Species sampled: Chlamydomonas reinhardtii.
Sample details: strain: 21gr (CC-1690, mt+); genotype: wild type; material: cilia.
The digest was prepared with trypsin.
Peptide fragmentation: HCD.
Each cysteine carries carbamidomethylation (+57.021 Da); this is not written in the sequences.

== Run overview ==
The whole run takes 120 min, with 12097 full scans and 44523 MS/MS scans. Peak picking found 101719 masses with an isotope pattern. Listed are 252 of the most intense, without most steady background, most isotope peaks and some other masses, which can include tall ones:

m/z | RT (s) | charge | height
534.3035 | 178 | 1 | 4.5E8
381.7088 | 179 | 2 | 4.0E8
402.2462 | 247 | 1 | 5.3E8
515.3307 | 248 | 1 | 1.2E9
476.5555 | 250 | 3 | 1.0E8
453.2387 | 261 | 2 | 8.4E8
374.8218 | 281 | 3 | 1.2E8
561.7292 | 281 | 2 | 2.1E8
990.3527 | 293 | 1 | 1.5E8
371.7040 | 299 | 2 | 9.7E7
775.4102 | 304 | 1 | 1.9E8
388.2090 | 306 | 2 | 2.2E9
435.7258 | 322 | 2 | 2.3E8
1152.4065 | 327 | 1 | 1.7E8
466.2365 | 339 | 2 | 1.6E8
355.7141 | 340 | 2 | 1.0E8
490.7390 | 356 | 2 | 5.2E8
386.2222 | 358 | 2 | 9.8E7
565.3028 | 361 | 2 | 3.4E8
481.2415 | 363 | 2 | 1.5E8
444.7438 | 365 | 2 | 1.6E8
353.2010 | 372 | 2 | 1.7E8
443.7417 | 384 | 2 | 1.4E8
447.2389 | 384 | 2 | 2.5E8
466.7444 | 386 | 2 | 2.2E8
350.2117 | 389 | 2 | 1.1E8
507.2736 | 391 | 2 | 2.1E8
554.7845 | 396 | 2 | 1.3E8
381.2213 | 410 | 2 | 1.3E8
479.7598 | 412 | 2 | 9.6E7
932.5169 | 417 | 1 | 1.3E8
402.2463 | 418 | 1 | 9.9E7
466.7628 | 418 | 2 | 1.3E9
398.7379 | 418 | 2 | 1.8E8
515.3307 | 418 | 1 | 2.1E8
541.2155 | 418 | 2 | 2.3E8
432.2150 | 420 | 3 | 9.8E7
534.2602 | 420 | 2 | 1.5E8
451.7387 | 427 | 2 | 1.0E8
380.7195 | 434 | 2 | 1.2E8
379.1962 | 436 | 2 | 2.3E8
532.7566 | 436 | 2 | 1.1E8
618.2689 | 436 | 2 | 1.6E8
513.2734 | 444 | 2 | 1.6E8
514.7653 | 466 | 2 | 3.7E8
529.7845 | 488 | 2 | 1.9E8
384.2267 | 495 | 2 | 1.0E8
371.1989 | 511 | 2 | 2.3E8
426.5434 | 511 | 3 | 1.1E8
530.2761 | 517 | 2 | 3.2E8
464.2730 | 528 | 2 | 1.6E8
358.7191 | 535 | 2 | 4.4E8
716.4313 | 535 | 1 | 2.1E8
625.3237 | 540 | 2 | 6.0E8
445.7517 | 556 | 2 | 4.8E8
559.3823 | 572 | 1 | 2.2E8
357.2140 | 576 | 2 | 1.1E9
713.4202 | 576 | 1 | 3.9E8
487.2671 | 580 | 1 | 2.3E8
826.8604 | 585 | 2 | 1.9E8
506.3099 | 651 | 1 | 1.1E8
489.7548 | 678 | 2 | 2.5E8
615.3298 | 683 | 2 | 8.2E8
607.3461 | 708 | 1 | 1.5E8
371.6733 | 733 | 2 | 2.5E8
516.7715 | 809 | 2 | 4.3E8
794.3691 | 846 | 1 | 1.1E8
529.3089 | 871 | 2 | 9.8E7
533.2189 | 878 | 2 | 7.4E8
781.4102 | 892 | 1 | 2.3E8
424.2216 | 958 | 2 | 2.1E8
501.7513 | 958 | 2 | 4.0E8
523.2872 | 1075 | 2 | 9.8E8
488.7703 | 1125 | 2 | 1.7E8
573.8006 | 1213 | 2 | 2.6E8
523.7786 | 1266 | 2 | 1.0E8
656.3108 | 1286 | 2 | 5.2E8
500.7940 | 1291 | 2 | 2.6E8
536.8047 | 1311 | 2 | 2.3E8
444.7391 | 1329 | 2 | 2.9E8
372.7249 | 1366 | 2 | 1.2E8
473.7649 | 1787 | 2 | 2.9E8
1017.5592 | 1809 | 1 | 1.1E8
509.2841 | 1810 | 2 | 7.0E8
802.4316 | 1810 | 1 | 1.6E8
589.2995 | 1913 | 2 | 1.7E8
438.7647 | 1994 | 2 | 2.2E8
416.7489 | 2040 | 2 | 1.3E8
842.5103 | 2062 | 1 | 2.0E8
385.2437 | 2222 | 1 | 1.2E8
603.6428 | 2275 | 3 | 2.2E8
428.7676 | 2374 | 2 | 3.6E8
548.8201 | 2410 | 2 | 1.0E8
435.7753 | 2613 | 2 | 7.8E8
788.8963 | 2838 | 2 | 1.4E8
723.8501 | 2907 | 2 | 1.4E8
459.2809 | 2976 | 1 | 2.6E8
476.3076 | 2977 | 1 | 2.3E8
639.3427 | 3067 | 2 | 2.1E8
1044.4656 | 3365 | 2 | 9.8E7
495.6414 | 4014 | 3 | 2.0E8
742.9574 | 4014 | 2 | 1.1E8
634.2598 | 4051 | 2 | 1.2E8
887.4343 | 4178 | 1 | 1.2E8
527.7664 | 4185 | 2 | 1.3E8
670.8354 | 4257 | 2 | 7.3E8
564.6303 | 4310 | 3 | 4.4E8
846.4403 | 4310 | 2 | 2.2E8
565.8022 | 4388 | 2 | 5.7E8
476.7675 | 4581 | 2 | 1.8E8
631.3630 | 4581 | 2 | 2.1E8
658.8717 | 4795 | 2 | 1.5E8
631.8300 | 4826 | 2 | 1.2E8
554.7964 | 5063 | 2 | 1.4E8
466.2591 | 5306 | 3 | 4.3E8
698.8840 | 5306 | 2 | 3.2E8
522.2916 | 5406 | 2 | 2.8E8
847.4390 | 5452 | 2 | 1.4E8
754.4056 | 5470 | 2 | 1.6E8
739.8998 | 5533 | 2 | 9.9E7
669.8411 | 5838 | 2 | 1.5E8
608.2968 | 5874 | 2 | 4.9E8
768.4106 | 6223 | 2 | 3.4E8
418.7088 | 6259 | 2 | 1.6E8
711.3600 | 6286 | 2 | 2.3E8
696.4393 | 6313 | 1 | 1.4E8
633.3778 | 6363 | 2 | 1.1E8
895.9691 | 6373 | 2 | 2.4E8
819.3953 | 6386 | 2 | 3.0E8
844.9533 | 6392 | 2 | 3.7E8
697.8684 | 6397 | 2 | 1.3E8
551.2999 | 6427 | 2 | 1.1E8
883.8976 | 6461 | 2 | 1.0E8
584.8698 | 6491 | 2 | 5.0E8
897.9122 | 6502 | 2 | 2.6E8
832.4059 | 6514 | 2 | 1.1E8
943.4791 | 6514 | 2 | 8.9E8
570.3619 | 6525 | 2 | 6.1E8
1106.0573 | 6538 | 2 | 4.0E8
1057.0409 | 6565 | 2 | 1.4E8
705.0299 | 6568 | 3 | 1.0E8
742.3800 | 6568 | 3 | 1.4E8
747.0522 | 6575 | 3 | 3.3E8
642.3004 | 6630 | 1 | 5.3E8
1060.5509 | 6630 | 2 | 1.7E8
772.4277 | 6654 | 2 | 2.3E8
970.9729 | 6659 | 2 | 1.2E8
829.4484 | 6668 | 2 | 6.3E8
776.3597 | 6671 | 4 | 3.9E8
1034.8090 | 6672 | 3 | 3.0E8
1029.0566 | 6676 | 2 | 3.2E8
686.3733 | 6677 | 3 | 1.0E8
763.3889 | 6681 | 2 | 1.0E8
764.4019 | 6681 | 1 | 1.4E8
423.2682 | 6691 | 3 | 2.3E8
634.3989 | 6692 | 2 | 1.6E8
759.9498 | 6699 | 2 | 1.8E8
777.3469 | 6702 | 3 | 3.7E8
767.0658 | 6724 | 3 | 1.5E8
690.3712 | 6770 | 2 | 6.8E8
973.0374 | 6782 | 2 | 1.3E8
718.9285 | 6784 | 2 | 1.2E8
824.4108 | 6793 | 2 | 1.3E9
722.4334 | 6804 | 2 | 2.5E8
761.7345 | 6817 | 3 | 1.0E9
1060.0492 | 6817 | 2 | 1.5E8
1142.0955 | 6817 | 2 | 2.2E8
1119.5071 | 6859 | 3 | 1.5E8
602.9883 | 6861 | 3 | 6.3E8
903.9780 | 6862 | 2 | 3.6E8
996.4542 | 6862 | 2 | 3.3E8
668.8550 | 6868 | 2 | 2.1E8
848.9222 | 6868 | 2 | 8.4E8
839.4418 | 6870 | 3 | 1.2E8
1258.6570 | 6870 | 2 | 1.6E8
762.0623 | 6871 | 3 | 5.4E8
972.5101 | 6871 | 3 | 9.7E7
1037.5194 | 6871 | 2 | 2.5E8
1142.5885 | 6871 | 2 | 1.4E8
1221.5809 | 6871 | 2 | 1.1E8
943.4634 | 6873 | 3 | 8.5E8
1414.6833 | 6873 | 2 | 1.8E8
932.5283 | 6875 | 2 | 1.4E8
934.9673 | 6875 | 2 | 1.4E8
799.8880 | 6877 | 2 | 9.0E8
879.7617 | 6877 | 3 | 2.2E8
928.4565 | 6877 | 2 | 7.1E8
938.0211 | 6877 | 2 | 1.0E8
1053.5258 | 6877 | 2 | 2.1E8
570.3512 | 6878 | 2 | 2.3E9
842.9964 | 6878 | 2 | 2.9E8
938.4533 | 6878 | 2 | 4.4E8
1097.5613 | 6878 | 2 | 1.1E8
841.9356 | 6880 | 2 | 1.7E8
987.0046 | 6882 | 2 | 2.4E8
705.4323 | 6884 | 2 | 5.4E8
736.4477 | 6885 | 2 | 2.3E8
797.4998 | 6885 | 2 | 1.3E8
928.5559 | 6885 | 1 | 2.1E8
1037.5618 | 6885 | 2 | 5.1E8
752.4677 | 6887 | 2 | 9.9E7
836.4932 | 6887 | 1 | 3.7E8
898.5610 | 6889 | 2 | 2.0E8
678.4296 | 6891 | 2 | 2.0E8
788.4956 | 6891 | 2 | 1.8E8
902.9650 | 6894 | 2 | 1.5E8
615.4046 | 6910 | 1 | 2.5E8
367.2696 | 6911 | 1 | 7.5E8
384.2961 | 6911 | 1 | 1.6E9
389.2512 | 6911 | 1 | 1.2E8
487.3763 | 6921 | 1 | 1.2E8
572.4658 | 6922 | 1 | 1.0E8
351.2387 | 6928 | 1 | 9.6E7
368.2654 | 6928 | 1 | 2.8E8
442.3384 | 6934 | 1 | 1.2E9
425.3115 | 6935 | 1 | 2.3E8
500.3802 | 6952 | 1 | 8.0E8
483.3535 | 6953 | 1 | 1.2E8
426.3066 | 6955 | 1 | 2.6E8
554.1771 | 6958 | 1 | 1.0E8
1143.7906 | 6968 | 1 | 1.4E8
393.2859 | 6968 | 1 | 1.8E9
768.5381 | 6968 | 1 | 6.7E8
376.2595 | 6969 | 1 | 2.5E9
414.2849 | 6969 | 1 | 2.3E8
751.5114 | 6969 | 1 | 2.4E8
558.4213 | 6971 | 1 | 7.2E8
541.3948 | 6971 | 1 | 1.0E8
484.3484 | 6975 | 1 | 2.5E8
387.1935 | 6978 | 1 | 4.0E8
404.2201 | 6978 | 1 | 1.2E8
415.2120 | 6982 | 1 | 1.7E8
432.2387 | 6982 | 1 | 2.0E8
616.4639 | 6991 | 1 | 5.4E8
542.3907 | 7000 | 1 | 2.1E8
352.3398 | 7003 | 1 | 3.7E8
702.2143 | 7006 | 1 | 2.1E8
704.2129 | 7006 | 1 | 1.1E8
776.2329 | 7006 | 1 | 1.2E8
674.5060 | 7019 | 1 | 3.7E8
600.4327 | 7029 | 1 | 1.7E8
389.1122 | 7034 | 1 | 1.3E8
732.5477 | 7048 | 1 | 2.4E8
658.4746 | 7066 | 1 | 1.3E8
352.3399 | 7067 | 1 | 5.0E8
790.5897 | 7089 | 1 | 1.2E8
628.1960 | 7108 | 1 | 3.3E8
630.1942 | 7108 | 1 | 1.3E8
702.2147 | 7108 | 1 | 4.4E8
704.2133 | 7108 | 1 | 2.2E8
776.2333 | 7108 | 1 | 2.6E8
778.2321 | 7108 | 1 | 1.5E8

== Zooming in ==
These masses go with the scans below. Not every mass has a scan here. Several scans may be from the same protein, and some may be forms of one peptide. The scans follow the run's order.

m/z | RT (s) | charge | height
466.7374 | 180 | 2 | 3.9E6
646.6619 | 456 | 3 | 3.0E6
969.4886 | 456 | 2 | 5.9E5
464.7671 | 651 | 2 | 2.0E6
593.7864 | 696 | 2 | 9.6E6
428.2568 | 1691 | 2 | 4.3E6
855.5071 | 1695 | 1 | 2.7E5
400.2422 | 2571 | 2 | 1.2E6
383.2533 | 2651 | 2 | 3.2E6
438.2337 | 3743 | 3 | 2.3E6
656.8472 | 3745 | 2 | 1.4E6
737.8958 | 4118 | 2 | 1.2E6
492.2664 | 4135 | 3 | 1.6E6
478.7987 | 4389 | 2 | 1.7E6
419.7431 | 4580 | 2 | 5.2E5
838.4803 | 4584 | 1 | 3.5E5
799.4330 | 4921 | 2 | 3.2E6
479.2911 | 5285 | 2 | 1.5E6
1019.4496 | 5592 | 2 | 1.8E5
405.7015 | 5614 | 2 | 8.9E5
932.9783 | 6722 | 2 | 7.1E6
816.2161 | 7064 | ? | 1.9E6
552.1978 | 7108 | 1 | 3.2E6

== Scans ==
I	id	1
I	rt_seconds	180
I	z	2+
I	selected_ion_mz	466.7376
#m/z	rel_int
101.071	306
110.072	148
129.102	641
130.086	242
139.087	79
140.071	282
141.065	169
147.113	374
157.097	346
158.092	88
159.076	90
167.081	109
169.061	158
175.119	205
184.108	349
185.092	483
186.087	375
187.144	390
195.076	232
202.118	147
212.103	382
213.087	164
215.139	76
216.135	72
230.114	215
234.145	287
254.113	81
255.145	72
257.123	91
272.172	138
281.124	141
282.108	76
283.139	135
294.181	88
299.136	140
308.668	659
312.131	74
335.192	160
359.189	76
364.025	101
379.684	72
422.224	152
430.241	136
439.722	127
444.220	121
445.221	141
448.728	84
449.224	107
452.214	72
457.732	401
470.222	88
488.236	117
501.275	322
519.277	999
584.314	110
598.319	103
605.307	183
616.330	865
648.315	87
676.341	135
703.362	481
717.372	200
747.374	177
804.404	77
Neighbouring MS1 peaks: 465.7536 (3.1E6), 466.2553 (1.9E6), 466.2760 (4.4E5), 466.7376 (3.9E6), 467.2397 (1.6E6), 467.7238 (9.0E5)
Shortlist:
* QTSPPSTSK | 0.99
Peak labels:
101.071  a1
129.102  y1-H2O
130.086  y1-NH3
147.113  y1
157.097  int(SP-CO)
167.081  int(SP-H2O)
185.092  int(SP)
202.118  a2
212.103  b2-H2O
213.087  b2-NH3
216.135  y2-H2O
230.114  b2
234.145  y2
299.136  b3-H2O
308.668  y6 2+
335.192  y3
422.224  y4
457.732  prec-H2O 2+
470.222  int(PPSTS)
519.277  y5
598.319  y6-H2O
616.330  y6
703.362  y7
804.404  y8

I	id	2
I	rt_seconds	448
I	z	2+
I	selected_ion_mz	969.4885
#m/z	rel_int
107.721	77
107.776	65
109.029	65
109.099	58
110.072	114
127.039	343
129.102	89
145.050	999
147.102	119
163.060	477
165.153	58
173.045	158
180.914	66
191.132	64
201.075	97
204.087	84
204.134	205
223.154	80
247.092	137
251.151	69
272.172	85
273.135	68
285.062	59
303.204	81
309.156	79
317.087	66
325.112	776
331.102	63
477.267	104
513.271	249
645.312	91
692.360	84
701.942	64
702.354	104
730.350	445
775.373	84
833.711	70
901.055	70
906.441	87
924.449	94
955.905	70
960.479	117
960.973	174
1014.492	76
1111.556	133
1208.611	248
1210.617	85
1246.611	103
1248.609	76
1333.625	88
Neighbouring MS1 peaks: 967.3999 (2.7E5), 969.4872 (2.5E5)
Shortlist:
* RPSGSGSTPPPPQSQSSVGK | 0.90
Peak labels:
129.102  y1-H2O
204.134  y2
303.204  y3
477.267  y5
692.360  y7
702.354  a8
730.350  b8
906.441  b10-H2O
924.449  b10
960.479  prec-H2O 2+
960.973  prec-NH3 2+
1111.556  y11
1208.611  y12
1246.611  b13
1333.625  b14

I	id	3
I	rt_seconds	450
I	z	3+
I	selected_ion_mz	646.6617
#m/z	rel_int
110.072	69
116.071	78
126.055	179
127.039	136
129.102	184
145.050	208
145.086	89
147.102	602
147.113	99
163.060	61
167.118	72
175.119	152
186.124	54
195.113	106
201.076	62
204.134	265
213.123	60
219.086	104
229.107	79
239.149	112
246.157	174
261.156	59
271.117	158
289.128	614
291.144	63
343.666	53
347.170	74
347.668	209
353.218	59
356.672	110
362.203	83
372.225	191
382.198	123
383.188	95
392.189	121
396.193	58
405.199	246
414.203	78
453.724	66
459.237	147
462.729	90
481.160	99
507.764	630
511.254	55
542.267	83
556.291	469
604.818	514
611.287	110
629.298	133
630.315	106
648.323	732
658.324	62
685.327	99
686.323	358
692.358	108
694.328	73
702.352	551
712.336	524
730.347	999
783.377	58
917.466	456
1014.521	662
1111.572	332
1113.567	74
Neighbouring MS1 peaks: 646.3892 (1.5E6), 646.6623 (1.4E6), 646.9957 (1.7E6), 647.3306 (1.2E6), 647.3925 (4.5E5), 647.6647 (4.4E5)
Same neutral mass as scan 2, in a different charge state and at about the same time. The peaks in common include scan 2's b8, y2, y7 and y11.
Shortlist:
* RPSGSGSTPPPPQSQSSVGK | 0.90
Peak labels:
129.102  y1-H2O
147.113  y1
167.118  int(PP-CO)
186.124  y2-H2O
195.113  int(PP)
204.134  y2
356.672  b8-H2O 2+
372.225  y4-H2O
405.199  b9-H2O 2+
414.203  b9 2+
453.724  b10-H2O 2+
459.237  y9 2+
462.729  b10 2+
507.764  y10 2+
511.254  b11 2+
542.267  b6
556.291  y11 2+
604.818  y12 2+
611.287  b7-H2O
629.298  b7
658.324  b14-H2O 2+
692.358  y7
702.352  a8
712.336  b8-H2O
730.347  b8
917.466  y9
1014.521  y10
1111.572  y11

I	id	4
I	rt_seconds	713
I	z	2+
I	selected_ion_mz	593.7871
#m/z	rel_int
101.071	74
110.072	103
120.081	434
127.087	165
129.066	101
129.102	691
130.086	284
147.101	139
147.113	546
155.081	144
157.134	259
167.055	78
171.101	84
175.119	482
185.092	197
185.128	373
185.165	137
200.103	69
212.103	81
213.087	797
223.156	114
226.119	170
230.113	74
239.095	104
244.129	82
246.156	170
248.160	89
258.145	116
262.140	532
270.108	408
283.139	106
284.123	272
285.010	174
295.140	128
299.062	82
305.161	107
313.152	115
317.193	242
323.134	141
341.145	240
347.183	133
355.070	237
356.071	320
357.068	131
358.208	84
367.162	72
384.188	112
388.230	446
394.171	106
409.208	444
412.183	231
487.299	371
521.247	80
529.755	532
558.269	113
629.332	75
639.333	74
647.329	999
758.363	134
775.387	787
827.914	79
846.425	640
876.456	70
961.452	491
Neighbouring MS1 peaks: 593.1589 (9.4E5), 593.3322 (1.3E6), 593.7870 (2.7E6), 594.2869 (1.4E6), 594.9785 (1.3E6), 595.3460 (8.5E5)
Shortlist:
* AGPDAQCVAAAR | 0.99
Peak labels:
101.071  a2
127.087  int(GP-CO)
129.066  b2
155.081  int(GP)
175.119  y1
185.092  int(PD-CO)
200.103  int(AQ)
213.087  int(PD)
226.119  b3
246.156  y2
270.108  int(GPD)
284.123  int(PDA)
313.152  a4
317.193  y3
323.134  b4-H2O
341.145  b4
384.188  a5
388.230  y4
394.171  b5-H2O
412.183  b5
487.299  y5
521.247  y10-NH3 2+
529.755  y10 2+
558.269  y11 2+
647.329  y6
758.363  y7-NH3
775.387  y7
846.425  y8
961.452  y9

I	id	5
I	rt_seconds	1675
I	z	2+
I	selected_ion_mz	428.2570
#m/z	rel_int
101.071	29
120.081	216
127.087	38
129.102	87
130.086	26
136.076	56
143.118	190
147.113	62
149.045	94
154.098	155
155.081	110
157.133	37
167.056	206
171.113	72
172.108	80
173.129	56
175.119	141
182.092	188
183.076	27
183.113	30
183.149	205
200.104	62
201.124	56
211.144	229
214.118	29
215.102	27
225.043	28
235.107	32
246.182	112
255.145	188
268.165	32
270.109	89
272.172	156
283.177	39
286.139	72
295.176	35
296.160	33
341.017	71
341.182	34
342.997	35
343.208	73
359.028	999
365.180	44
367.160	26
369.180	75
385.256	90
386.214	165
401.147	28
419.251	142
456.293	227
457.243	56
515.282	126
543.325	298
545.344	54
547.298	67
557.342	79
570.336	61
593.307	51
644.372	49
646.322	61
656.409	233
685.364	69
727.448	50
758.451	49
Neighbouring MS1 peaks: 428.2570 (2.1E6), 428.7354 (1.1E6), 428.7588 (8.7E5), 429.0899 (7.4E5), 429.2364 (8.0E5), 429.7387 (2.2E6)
Shortlist:
* QALSALPR | 0.99
Peak labels:
101.071  a1
172.108  a2
175.119  y1
182.092  b2-H2O
183.076  b2-NH3
200.104  b2
255.145  y2-NH3
272.172  y2
295.176  b3-H2O
296.160  b3-NH3
385.256  y3
419.251  prec-H2O 2+
456.293  y4
543.325  y5
656.409  y6
727.448  y7
Probably mixed in: GLDLAPGGR, charge 2, m/z 428.24; its peaks: b2 171.113, b3 286.139, y4 386.214, y6 570.336, y7 685.364

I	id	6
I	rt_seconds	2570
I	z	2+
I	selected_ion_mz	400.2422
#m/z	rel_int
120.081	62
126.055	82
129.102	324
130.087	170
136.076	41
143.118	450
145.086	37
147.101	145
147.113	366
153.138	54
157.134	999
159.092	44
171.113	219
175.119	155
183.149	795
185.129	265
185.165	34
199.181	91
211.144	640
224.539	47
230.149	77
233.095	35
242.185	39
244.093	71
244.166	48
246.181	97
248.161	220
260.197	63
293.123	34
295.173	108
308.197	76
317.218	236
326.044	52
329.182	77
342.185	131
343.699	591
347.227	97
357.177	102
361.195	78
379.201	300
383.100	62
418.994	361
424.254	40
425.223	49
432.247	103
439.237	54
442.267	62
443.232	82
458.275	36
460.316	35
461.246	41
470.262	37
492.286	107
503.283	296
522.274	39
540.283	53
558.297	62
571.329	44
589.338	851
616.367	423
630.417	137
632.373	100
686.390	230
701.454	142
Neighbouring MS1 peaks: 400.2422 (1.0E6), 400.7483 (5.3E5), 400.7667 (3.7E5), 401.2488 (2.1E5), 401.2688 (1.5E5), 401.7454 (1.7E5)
Shortlist:
* LPPLMTK | 0.99
Peak labels:
129.102  y1-H2O
130.087  y1-NH3
147.113  y1
183.149  a2
211.144  b2
230.149  y2-H2O
233.095  int(MT)
248.161  y2
295.173  y5 2+
308.197  b3
342.185  int(PLM)
343.699  y6 2+
361.195  y3-H2O
379.201  y3
439.237  int(PPLM)
443.232  int(PLMT)
492.286  y4
540.283  int(PPLMT)
571.329  y5-H2O
589.338  y5
686.390  y6

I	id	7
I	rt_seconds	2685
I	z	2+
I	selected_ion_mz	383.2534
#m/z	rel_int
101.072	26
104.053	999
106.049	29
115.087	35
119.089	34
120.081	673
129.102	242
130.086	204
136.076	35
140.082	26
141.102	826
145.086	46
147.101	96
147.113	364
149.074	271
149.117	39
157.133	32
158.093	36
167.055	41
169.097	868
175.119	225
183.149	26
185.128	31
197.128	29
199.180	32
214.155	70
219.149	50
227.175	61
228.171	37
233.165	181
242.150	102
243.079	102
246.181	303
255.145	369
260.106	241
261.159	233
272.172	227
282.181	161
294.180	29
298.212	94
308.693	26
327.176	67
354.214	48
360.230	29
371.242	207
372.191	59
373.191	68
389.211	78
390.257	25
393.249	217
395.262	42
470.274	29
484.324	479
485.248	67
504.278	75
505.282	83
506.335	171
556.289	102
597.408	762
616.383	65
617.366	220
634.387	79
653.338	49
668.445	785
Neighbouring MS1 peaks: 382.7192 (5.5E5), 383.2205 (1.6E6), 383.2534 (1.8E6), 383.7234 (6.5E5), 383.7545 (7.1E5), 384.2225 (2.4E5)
Shortlist:
* PALLVPR | 0.99
Peak labels:
141.102  a2
157.133  int(AL-CO)
158.093  y1-NH3
169.097  b2
175.119  y1
185.128  int(AL)
197.128  int(VP)
199.180  int(LL-CO)
227.175  int(LL)
255.145  y2-NH3
272.172  y2
282.181  b3
298.212  int(ALL)
354.214  y3-NH3
371.242  y3
395.262  b4
484.324  y4
597.408  y5
668.445  y6

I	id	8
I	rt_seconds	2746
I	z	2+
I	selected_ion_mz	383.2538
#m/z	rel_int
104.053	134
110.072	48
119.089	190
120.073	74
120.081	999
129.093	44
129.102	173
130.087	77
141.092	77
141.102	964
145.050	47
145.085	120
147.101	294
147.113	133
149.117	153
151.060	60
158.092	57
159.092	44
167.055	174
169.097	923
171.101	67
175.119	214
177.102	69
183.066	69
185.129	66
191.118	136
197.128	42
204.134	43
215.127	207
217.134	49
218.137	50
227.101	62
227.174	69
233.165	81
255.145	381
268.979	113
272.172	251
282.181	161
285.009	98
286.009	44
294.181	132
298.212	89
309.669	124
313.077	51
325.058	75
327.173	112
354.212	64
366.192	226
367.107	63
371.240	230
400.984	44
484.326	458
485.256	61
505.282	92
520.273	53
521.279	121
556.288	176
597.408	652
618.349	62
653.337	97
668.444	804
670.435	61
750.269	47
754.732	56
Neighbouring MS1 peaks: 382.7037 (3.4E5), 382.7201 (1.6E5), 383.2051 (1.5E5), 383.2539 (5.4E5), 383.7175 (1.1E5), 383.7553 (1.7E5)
Same precursor as scan 7. The peaks in common include that scan's b2, b3, y1, y2, y3, y4, y5 and y6.
Shortlist:
* PALLVPR | 0.99
Peak labels:
141.102  a2
158.092  y1-NH3
169.097  b2
175.119  y1
185.129  int(AL)
197.128  int(VP)
227.174  int(LL)
255.145  y2-NH3
272.172  y2
282.181  b3
298.212  int(ALL)
354.212  y3-NH3
371.240  y3
484.326  y4
597.408  y5
668.444  y6

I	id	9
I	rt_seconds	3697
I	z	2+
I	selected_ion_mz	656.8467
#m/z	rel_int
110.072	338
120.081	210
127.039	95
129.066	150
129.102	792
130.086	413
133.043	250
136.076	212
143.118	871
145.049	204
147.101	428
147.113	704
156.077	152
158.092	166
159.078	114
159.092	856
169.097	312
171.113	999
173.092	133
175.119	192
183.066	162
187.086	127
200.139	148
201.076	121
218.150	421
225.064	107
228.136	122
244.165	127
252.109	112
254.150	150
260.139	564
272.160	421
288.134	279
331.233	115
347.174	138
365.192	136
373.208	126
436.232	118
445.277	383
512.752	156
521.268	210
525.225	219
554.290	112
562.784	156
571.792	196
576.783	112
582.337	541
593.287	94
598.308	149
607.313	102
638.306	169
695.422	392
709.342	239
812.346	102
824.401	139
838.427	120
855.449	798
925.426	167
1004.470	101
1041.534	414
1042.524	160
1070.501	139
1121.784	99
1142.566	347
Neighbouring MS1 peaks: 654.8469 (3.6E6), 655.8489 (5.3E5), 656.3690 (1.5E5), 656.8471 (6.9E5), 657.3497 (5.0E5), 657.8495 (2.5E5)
Shortlist:
* VATWCLHNLAK | 0.99
Peak labels:
110.072  immonium H
129.102  y1-H2O
130.086  y1-NH3
133.043  immonium C(cam)
143.118  a2
147.113  y1
159.092  immonium W
171.113  b2
173.092  int(AT)
200.139  y2-H2O
218.150  y2
228.136  int(NL)
244.165  a3
252.109  int(HN)
254.150  b3-H2O
260.139  int(TW-CO)
272.160  b3
288.134  int(TW)
331.233  y3
365.192  int(LHN)
436.232  int(HNLA)
445.277  y4
512.752  y8-NH3 2+
521.268  y8 2+
525.225  int(CLHN)
562.784  y9-H2O 2+
571.792  y9 2+
582.337  y5
598.308  y10-H2O 2+
607.313  y10 2+
695.422  y6
838.427  y7-NH3
855.449  y7
1041.534  y8
1142.566  y9

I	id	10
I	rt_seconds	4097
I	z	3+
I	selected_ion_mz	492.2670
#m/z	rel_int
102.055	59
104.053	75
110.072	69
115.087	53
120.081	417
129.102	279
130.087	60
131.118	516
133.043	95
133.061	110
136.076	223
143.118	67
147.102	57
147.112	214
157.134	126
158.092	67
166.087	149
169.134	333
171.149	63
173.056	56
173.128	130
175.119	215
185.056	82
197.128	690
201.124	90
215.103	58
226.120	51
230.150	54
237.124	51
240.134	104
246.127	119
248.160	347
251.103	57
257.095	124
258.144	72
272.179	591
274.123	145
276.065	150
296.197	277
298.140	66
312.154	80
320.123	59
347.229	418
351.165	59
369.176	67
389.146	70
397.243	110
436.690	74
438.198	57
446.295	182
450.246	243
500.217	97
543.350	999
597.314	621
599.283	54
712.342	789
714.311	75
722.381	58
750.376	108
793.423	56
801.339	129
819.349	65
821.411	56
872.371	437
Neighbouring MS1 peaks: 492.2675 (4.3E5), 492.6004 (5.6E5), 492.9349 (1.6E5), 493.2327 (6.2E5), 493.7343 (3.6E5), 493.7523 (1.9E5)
Shortlist:
* EKEMVDSIPVVTK | 0.99
Peak labels:
102.055  a1
104.053  immonium M
129.102  y1-H2O
130.087  y1-NH3
147.112  y1
230.150  a2
240.134  b2-H2O
248.160  y2
251.103  b4-NH3 2+
258.144  b2
272.179  y5 2+
296.197  int(PVV)
347.229  y3
369.176  b3-H2O
397.243  int(SIPV)
446.295  y4
500.217  b4-H2O
543.350  y5
599.283  b5-H2O
714.311  b6-H2O
801.339  b7-H2O
819.349  b7
Probably mixed in: LCDFGFAR, charge 2, m/z 493.23; its peaks: y1 175.119, b2 274.123, b3 389.146, y4 450.246, y5 597.314, y6 712.342, y7 872.371

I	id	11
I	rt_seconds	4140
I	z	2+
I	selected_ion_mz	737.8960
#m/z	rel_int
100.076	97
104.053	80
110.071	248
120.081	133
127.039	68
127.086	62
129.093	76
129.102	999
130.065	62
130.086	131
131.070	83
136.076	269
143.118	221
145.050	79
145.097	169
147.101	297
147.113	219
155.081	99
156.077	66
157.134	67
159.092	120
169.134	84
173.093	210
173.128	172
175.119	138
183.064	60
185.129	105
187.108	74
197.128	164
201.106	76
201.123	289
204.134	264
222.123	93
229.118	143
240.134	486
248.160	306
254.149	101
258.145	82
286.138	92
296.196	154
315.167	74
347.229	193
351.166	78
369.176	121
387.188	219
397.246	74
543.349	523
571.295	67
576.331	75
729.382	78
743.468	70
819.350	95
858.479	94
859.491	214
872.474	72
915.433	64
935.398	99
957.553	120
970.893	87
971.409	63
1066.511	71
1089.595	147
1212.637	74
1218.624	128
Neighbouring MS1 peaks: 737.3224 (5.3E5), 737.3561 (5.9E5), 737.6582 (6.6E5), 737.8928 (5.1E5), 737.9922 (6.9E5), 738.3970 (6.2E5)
The same neutral mass as scan 10, in a different charge state. Shared peaks include that scan's b2, b7, y1, y2, y3 and y5.
Shortlist:
* EKEMVDSIPVVTK | 0.99
Peak labels:
104.053  immonium M
129.102  y1-H2O
130.086  y1-NH3
147.113  y1
240.134  b2-H2O
248.160  y2
258.145  b2
296.196  int(PVV)
347.229  y3
369.176  b3-H2O
387.188  b3
397.246  int(SIPV)
543.349  y5
729.382  prec-NH3 2+
743.468  y7
819.350  b7
957.553  y9

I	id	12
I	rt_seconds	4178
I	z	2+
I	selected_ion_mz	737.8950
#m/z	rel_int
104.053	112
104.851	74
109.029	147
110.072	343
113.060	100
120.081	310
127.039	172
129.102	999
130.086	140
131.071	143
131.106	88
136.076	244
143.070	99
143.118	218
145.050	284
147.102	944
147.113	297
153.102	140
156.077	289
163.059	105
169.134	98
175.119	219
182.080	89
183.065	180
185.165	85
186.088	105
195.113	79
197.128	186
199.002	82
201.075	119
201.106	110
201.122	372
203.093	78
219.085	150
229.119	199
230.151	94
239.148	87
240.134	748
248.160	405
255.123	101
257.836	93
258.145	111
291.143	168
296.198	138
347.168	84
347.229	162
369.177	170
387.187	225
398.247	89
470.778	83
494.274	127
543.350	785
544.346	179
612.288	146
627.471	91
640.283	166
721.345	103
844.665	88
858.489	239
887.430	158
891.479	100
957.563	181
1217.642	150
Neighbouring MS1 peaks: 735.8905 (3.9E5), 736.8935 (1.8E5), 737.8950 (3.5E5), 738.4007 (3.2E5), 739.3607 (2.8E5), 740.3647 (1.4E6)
The same precursor as scan 11. The peaks in common include scan 11's b2, b3, y1, y2, y3, y5 and y9.
Shortlist:
* EKEMVDSIPVVTK | 0.99
Peak labels:
104.053  immonium M
129.102  y1-H2O
130.086  y1-NH3
147.113  y1
230.151  a2
240.134  b2-H2O
248.160  y2
258.145  b2
296.198  int(PVV)
347.229  y3
369.177  b3-H2O
387.187  b3
543.350  y5
858.489  y8
957.563  y9
1217.642  y11

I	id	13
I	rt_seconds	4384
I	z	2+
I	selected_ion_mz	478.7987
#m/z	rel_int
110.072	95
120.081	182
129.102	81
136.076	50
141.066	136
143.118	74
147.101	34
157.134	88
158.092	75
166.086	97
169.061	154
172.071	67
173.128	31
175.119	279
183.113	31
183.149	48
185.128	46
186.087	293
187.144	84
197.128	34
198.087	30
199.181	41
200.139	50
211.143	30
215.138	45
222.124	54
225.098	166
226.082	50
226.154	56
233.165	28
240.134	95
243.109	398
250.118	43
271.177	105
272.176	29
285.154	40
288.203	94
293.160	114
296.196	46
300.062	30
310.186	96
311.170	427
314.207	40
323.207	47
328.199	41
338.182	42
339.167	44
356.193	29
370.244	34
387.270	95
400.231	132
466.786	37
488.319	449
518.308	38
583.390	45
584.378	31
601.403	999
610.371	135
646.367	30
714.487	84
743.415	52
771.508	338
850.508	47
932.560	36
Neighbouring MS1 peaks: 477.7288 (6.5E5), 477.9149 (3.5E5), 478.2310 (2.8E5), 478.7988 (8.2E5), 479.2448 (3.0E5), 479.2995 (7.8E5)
Shortlist:
* ANGIITVLR | 0.99
Peak labels:
158.092  a2
169.061  b2-NH3
172.071  int(NG)
175.119  y1
186.087  b2
187.144  int(IT-CO)
197.128  int(IT-H2O)
215.138  int(IT)
225.098  b3-H2O
226.082  b3-NH3
243.109  b3
271.177  y2-NH3
285.154  int(NGI)
288.203  y2
296.196  int(ITV-H2O)
314.207  int(ITV)
328.199  a4
338.182  b4-H2O
339.167  b4-NH3
356.193  b4
370.244  y3-NH3
387.270  y3
488.319  y4
583.390  y5-H2O
584.378  y5-NH3
601.403  y5
714.487  y6
771.508  y7

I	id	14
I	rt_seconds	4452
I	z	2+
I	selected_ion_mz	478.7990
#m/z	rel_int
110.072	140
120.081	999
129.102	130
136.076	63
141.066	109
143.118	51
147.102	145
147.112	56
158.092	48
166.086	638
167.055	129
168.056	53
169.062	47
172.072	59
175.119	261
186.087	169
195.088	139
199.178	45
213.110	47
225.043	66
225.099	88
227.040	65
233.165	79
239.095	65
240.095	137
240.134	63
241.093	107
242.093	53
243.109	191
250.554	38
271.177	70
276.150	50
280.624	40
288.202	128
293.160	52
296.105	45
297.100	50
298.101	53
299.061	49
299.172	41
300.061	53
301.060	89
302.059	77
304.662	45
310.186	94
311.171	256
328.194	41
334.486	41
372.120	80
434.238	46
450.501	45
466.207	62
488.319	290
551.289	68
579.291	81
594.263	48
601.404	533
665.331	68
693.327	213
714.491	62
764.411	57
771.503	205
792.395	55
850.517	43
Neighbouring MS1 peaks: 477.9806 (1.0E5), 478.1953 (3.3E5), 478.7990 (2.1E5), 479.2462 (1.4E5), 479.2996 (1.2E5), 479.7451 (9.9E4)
The same precursor as scan 13. Shared peaks include scan 13's b2, b3, y1, y2, y4, y5, y6 and y7.
Shortlist:
* ANGIITVLR | 0.99
Peak labels:
158.092  a2
169.062  b2-NH3
175.119  y1
186.087  b2
225.099  b3-H2O
243.109  b3
271.177  y2-NH3
288.202  y2
488.319  y4
601.404  y5
714.491  y6
771.503  y7

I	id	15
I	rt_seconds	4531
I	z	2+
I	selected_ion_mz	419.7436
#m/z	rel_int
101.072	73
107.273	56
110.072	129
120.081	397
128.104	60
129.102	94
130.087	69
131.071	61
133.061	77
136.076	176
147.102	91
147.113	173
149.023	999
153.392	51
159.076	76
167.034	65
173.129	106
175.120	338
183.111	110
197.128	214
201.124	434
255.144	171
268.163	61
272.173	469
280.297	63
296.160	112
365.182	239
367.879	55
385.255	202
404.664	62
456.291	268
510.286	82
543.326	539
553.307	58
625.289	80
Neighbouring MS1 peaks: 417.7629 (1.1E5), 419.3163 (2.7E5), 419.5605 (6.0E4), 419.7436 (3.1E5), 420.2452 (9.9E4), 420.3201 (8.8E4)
Compared with scan 5, the neutral mass is about 17.03 Da lighter. Recurring here: that scan's y1, y2, y3, y4 and y5.
Shortlist:
* [-17.0265]-QALSALPR | 0.99
Peak labels:
101.072  immonium Q
175.120  y1
255.144  y2-NH3
268.163  a3
272.173  y2
296.160  b3
365.182  b4-H2O
385.255  y3
456.291  y4
543.326  y5

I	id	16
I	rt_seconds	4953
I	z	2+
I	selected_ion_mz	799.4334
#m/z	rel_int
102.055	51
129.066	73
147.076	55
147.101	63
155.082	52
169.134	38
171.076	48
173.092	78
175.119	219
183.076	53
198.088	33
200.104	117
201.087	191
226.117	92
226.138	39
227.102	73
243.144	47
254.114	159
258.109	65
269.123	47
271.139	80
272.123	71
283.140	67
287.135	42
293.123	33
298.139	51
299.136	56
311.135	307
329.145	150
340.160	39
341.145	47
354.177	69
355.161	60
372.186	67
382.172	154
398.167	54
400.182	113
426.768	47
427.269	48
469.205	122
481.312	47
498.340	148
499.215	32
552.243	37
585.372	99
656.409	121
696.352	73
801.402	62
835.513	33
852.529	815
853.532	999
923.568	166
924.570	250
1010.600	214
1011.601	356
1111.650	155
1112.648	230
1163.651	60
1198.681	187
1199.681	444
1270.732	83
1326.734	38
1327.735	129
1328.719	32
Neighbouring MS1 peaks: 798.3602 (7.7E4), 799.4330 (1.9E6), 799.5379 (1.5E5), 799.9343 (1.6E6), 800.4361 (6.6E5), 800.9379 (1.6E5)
Shortlist:
* EAAGASTSAPVASPLLR | 0.99
Peak labels:
102.055  a1
129.066  int(AG)
173.092  a2
175.119  y1
183.076  b2-H2O
200.104  int(AAG)
201.087  b2
254.114  b3-H2O
271.139  int(AAGA)
272.123  b3
287.135  int(AGAS)
311.135  b4-H2O
329.145  b4
372.186  a5
382.172  b5-H2O
400.182  b5
426.768  y8 2+
427.269  y8 2+ iso1
469.205  b6-H2O
481.312  y4-NH3
498.340  y4
585.372  y5
656.409  y6
852.529  y8
923.568  y9
1010.600  y10
1111.650  y11
1198.681  y12
1326.734  y14

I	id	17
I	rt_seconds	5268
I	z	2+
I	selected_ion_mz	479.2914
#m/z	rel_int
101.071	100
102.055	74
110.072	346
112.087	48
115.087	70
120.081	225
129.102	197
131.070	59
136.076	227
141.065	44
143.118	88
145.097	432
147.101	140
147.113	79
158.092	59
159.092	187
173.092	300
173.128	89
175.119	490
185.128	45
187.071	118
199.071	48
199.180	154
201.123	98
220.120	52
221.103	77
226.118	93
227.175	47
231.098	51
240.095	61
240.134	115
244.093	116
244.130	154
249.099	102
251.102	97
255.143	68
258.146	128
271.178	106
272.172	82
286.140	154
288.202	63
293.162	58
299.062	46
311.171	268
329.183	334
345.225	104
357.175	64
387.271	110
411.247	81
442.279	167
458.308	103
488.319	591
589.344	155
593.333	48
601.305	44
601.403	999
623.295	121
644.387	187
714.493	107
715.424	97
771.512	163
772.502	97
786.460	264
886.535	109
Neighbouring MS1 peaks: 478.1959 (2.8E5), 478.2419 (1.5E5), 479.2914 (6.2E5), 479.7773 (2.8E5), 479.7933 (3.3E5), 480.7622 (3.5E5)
Compared with scan 14, the neutral mass is about 0.98 Da heavier. Recurring here: that scan's y1, y2, y4, y5, y6 and y7. Shifted by that mass: scan 14's b2 to 187.071, b3 to 244.093.
Shortlist:
* AN[+0.9840]GIITVLR | 0.99
Peak labels:
112.087  immonium R-NH3
158.092  y1-NH3
175.119  y1
187.071  b2
244.093  b3
271.178  y2-NH3
286.140  int(N[+0.9840]GI)
288.202  y2
329.183  a4
357.175  b4
387.271  y3
488.319  y4
601.403  y5
714.493  y6
771.512  y7
886.535  y8

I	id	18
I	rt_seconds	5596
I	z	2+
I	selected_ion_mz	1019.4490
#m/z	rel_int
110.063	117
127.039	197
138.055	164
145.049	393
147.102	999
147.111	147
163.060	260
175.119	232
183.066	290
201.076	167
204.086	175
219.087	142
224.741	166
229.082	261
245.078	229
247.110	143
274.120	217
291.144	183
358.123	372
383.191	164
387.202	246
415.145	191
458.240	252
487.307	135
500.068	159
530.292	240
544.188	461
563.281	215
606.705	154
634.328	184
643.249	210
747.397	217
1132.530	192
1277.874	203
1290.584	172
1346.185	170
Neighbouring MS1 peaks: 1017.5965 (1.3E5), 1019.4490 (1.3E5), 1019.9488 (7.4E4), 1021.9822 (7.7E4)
Shortlist: unassigned

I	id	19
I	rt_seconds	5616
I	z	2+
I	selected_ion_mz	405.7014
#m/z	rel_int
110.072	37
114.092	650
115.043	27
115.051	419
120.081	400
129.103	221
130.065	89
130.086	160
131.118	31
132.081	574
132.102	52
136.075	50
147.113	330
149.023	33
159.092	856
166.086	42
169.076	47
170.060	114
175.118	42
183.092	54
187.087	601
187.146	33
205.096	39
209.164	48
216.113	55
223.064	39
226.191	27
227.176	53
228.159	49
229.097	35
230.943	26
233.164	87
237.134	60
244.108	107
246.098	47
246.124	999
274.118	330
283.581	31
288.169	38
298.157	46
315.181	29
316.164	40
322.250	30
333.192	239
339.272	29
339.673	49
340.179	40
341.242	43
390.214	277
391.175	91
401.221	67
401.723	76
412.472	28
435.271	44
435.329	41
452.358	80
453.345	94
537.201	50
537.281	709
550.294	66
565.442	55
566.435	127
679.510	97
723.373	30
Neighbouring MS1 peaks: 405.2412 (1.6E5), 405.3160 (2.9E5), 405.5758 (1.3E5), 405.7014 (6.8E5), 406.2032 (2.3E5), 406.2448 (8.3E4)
Shortlist: none found

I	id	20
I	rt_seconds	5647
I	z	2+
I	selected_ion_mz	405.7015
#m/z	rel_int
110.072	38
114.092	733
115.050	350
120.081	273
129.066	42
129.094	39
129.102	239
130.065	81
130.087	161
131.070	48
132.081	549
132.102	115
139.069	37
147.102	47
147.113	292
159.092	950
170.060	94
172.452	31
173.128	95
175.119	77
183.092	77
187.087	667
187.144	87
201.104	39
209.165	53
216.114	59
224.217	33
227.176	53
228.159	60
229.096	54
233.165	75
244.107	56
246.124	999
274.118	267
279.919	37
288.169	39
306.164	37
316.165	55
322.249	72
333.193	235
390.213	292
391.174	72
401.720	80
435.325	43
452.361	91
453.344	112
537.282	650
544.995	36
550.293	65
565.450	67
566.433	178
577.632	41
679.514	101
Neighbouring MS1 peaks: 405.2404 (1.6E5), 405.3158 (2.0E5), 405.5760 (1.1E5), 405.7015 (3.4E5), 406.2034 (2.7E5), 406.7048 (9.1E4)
Shortlist: none found

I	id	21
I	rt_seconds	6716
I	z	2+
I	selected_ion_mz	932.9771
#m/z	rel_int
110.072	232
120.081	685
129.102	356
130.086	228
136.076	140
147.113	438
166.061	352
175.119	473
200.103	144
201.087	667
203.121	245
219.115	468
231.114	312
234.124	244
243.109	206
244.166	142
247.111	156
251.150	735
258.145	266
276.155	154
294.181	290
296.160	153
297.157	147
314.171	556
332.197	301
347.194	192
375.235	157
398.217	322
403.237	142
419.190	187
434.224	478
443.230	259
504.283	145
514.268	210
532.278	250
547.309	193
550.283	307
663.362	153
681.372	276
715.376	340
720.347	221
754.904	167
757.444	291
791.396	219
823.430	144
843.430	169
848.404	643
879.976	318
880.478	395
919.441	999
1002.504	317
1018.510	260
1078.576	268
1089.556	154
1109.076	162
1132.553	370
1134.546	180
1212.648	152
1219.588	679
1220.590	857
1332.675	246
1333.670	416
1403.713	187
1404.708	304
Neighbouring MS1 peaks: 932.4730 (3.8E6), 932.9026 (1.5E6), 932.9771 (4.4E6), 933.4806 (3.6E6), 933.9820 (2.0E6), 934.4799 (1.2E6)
Shortlist:
* EALFALSNVAGANCATVR as its M+1 isotope | 0.99
Peak labels:
120.081  immonium F
175.119  y1
200.103  int(AGA)
201.087  b2
243.109  int(GAN)
296.160  b3-H2O
314.171  b3
332.197  int(ALF)
375.235  y3
403.237  int(ALFA)
443.230  b4-H2O
504.283  a5
514.268  b5-H2O
532.278  b5
720.347  y6
823.430  y16-H2O 2+
848.404  y8
919.441  y9
1018.510  y10
1132.553  y11
1219.588  y12
1220.590  y12 iso1
1332.675  y13
1333.670  y13 iso1
1403.713  y14
1404.708  y14 iso1

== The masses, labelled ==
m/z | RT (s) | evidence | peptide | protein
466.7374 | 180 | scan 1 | QTSPPSTSK | Importin subunit alpha (A0A2K3E1G3)
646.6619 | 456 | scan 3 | RPSGSGSTPPPPQSQSSVGK | Importin subunit alpha (A0A2K3E1G3)
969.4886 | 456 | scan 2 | RPSGSGSTPPPPQSQSSVGK | Importin subunit alpha (A0A2K3E1G3)
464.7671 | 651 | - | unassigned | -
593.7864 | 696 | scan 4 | AGPDAQCVAAAR | Importin subunit alpha (A0A2K3E1G3)
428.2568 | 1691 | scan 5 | QALSALPR | Importin subunit alpha (A0A2K3E1G3)
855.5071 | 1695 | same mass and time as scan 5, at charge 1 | QALSALPR | Importin subunit alpha (A0A2K3E1G3)
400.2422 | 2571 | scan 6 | LPPLMTK | Importin subunit alpha (A0A2K3E1G3)
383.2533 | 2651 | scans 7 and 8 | PALLVPR | Importin subunit alpha (A0A2K3E1G3)
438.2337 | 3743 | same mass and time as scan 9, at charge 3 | VATWCLHNLAK | Importin subunit alpha (A0A2K3E1G3)
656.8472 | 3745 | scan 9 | VATWCLHNLAK | Importin subunit alpha (A0A2K3E1G3)
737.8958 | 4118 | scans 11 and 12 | EKEMVDSIPVVTK | Importin subunit alpha (A0A2K3E1G3)
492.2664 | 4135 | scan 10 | EKEMVDSIPVVTK | Importin subunit alpha (A0A2K3E1G3)
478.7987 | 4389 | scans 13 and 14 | ANGIITVLR | Importin subunit alpha (A0A2K3E1G3)
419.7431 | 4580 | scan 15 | [-17.0265]-QALSALPR | Importin subunit alpha (A0A2K3E1G3)
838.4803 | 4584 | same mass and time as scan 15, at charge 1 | [-17.0265]-QALSALPR | Importin subunit alpha (A0A2K3E1G3)
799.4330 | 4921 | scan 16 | EAAGASTSAPVASPLLR | Importin subunit alpha (A0A2K3E1G3)
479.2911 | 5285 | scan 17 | AN[+0.9840]GIITVLR | Importin subunit alpha (A0A2K3E1G3)
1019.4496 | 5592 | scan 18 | unassigned | -
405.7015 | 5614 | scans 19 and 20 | unassigned | -
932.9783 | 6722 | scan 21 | EALFALSNVAGANCATVR as its M+1 isotope | Importin subunit alpha (A0A2K3E1G3)
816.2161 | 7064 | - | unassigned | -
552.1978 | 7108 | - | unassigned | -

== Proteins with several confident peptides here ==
- Scans 1, 2, 3, 4, 5, 6, 7, 8, 9, 10, 11, 12, 13, 14, 15, 16, 17 and 21: 11 peptides of Importin subunit alpha (CHLRE_02g094350v5, A0A2K3E1G3). These scans cover residues 27-35, 134-160, 197-203, 243-254, 397-424, 428-440, 473-480, 548-565 and 709-717 of its 721 residues.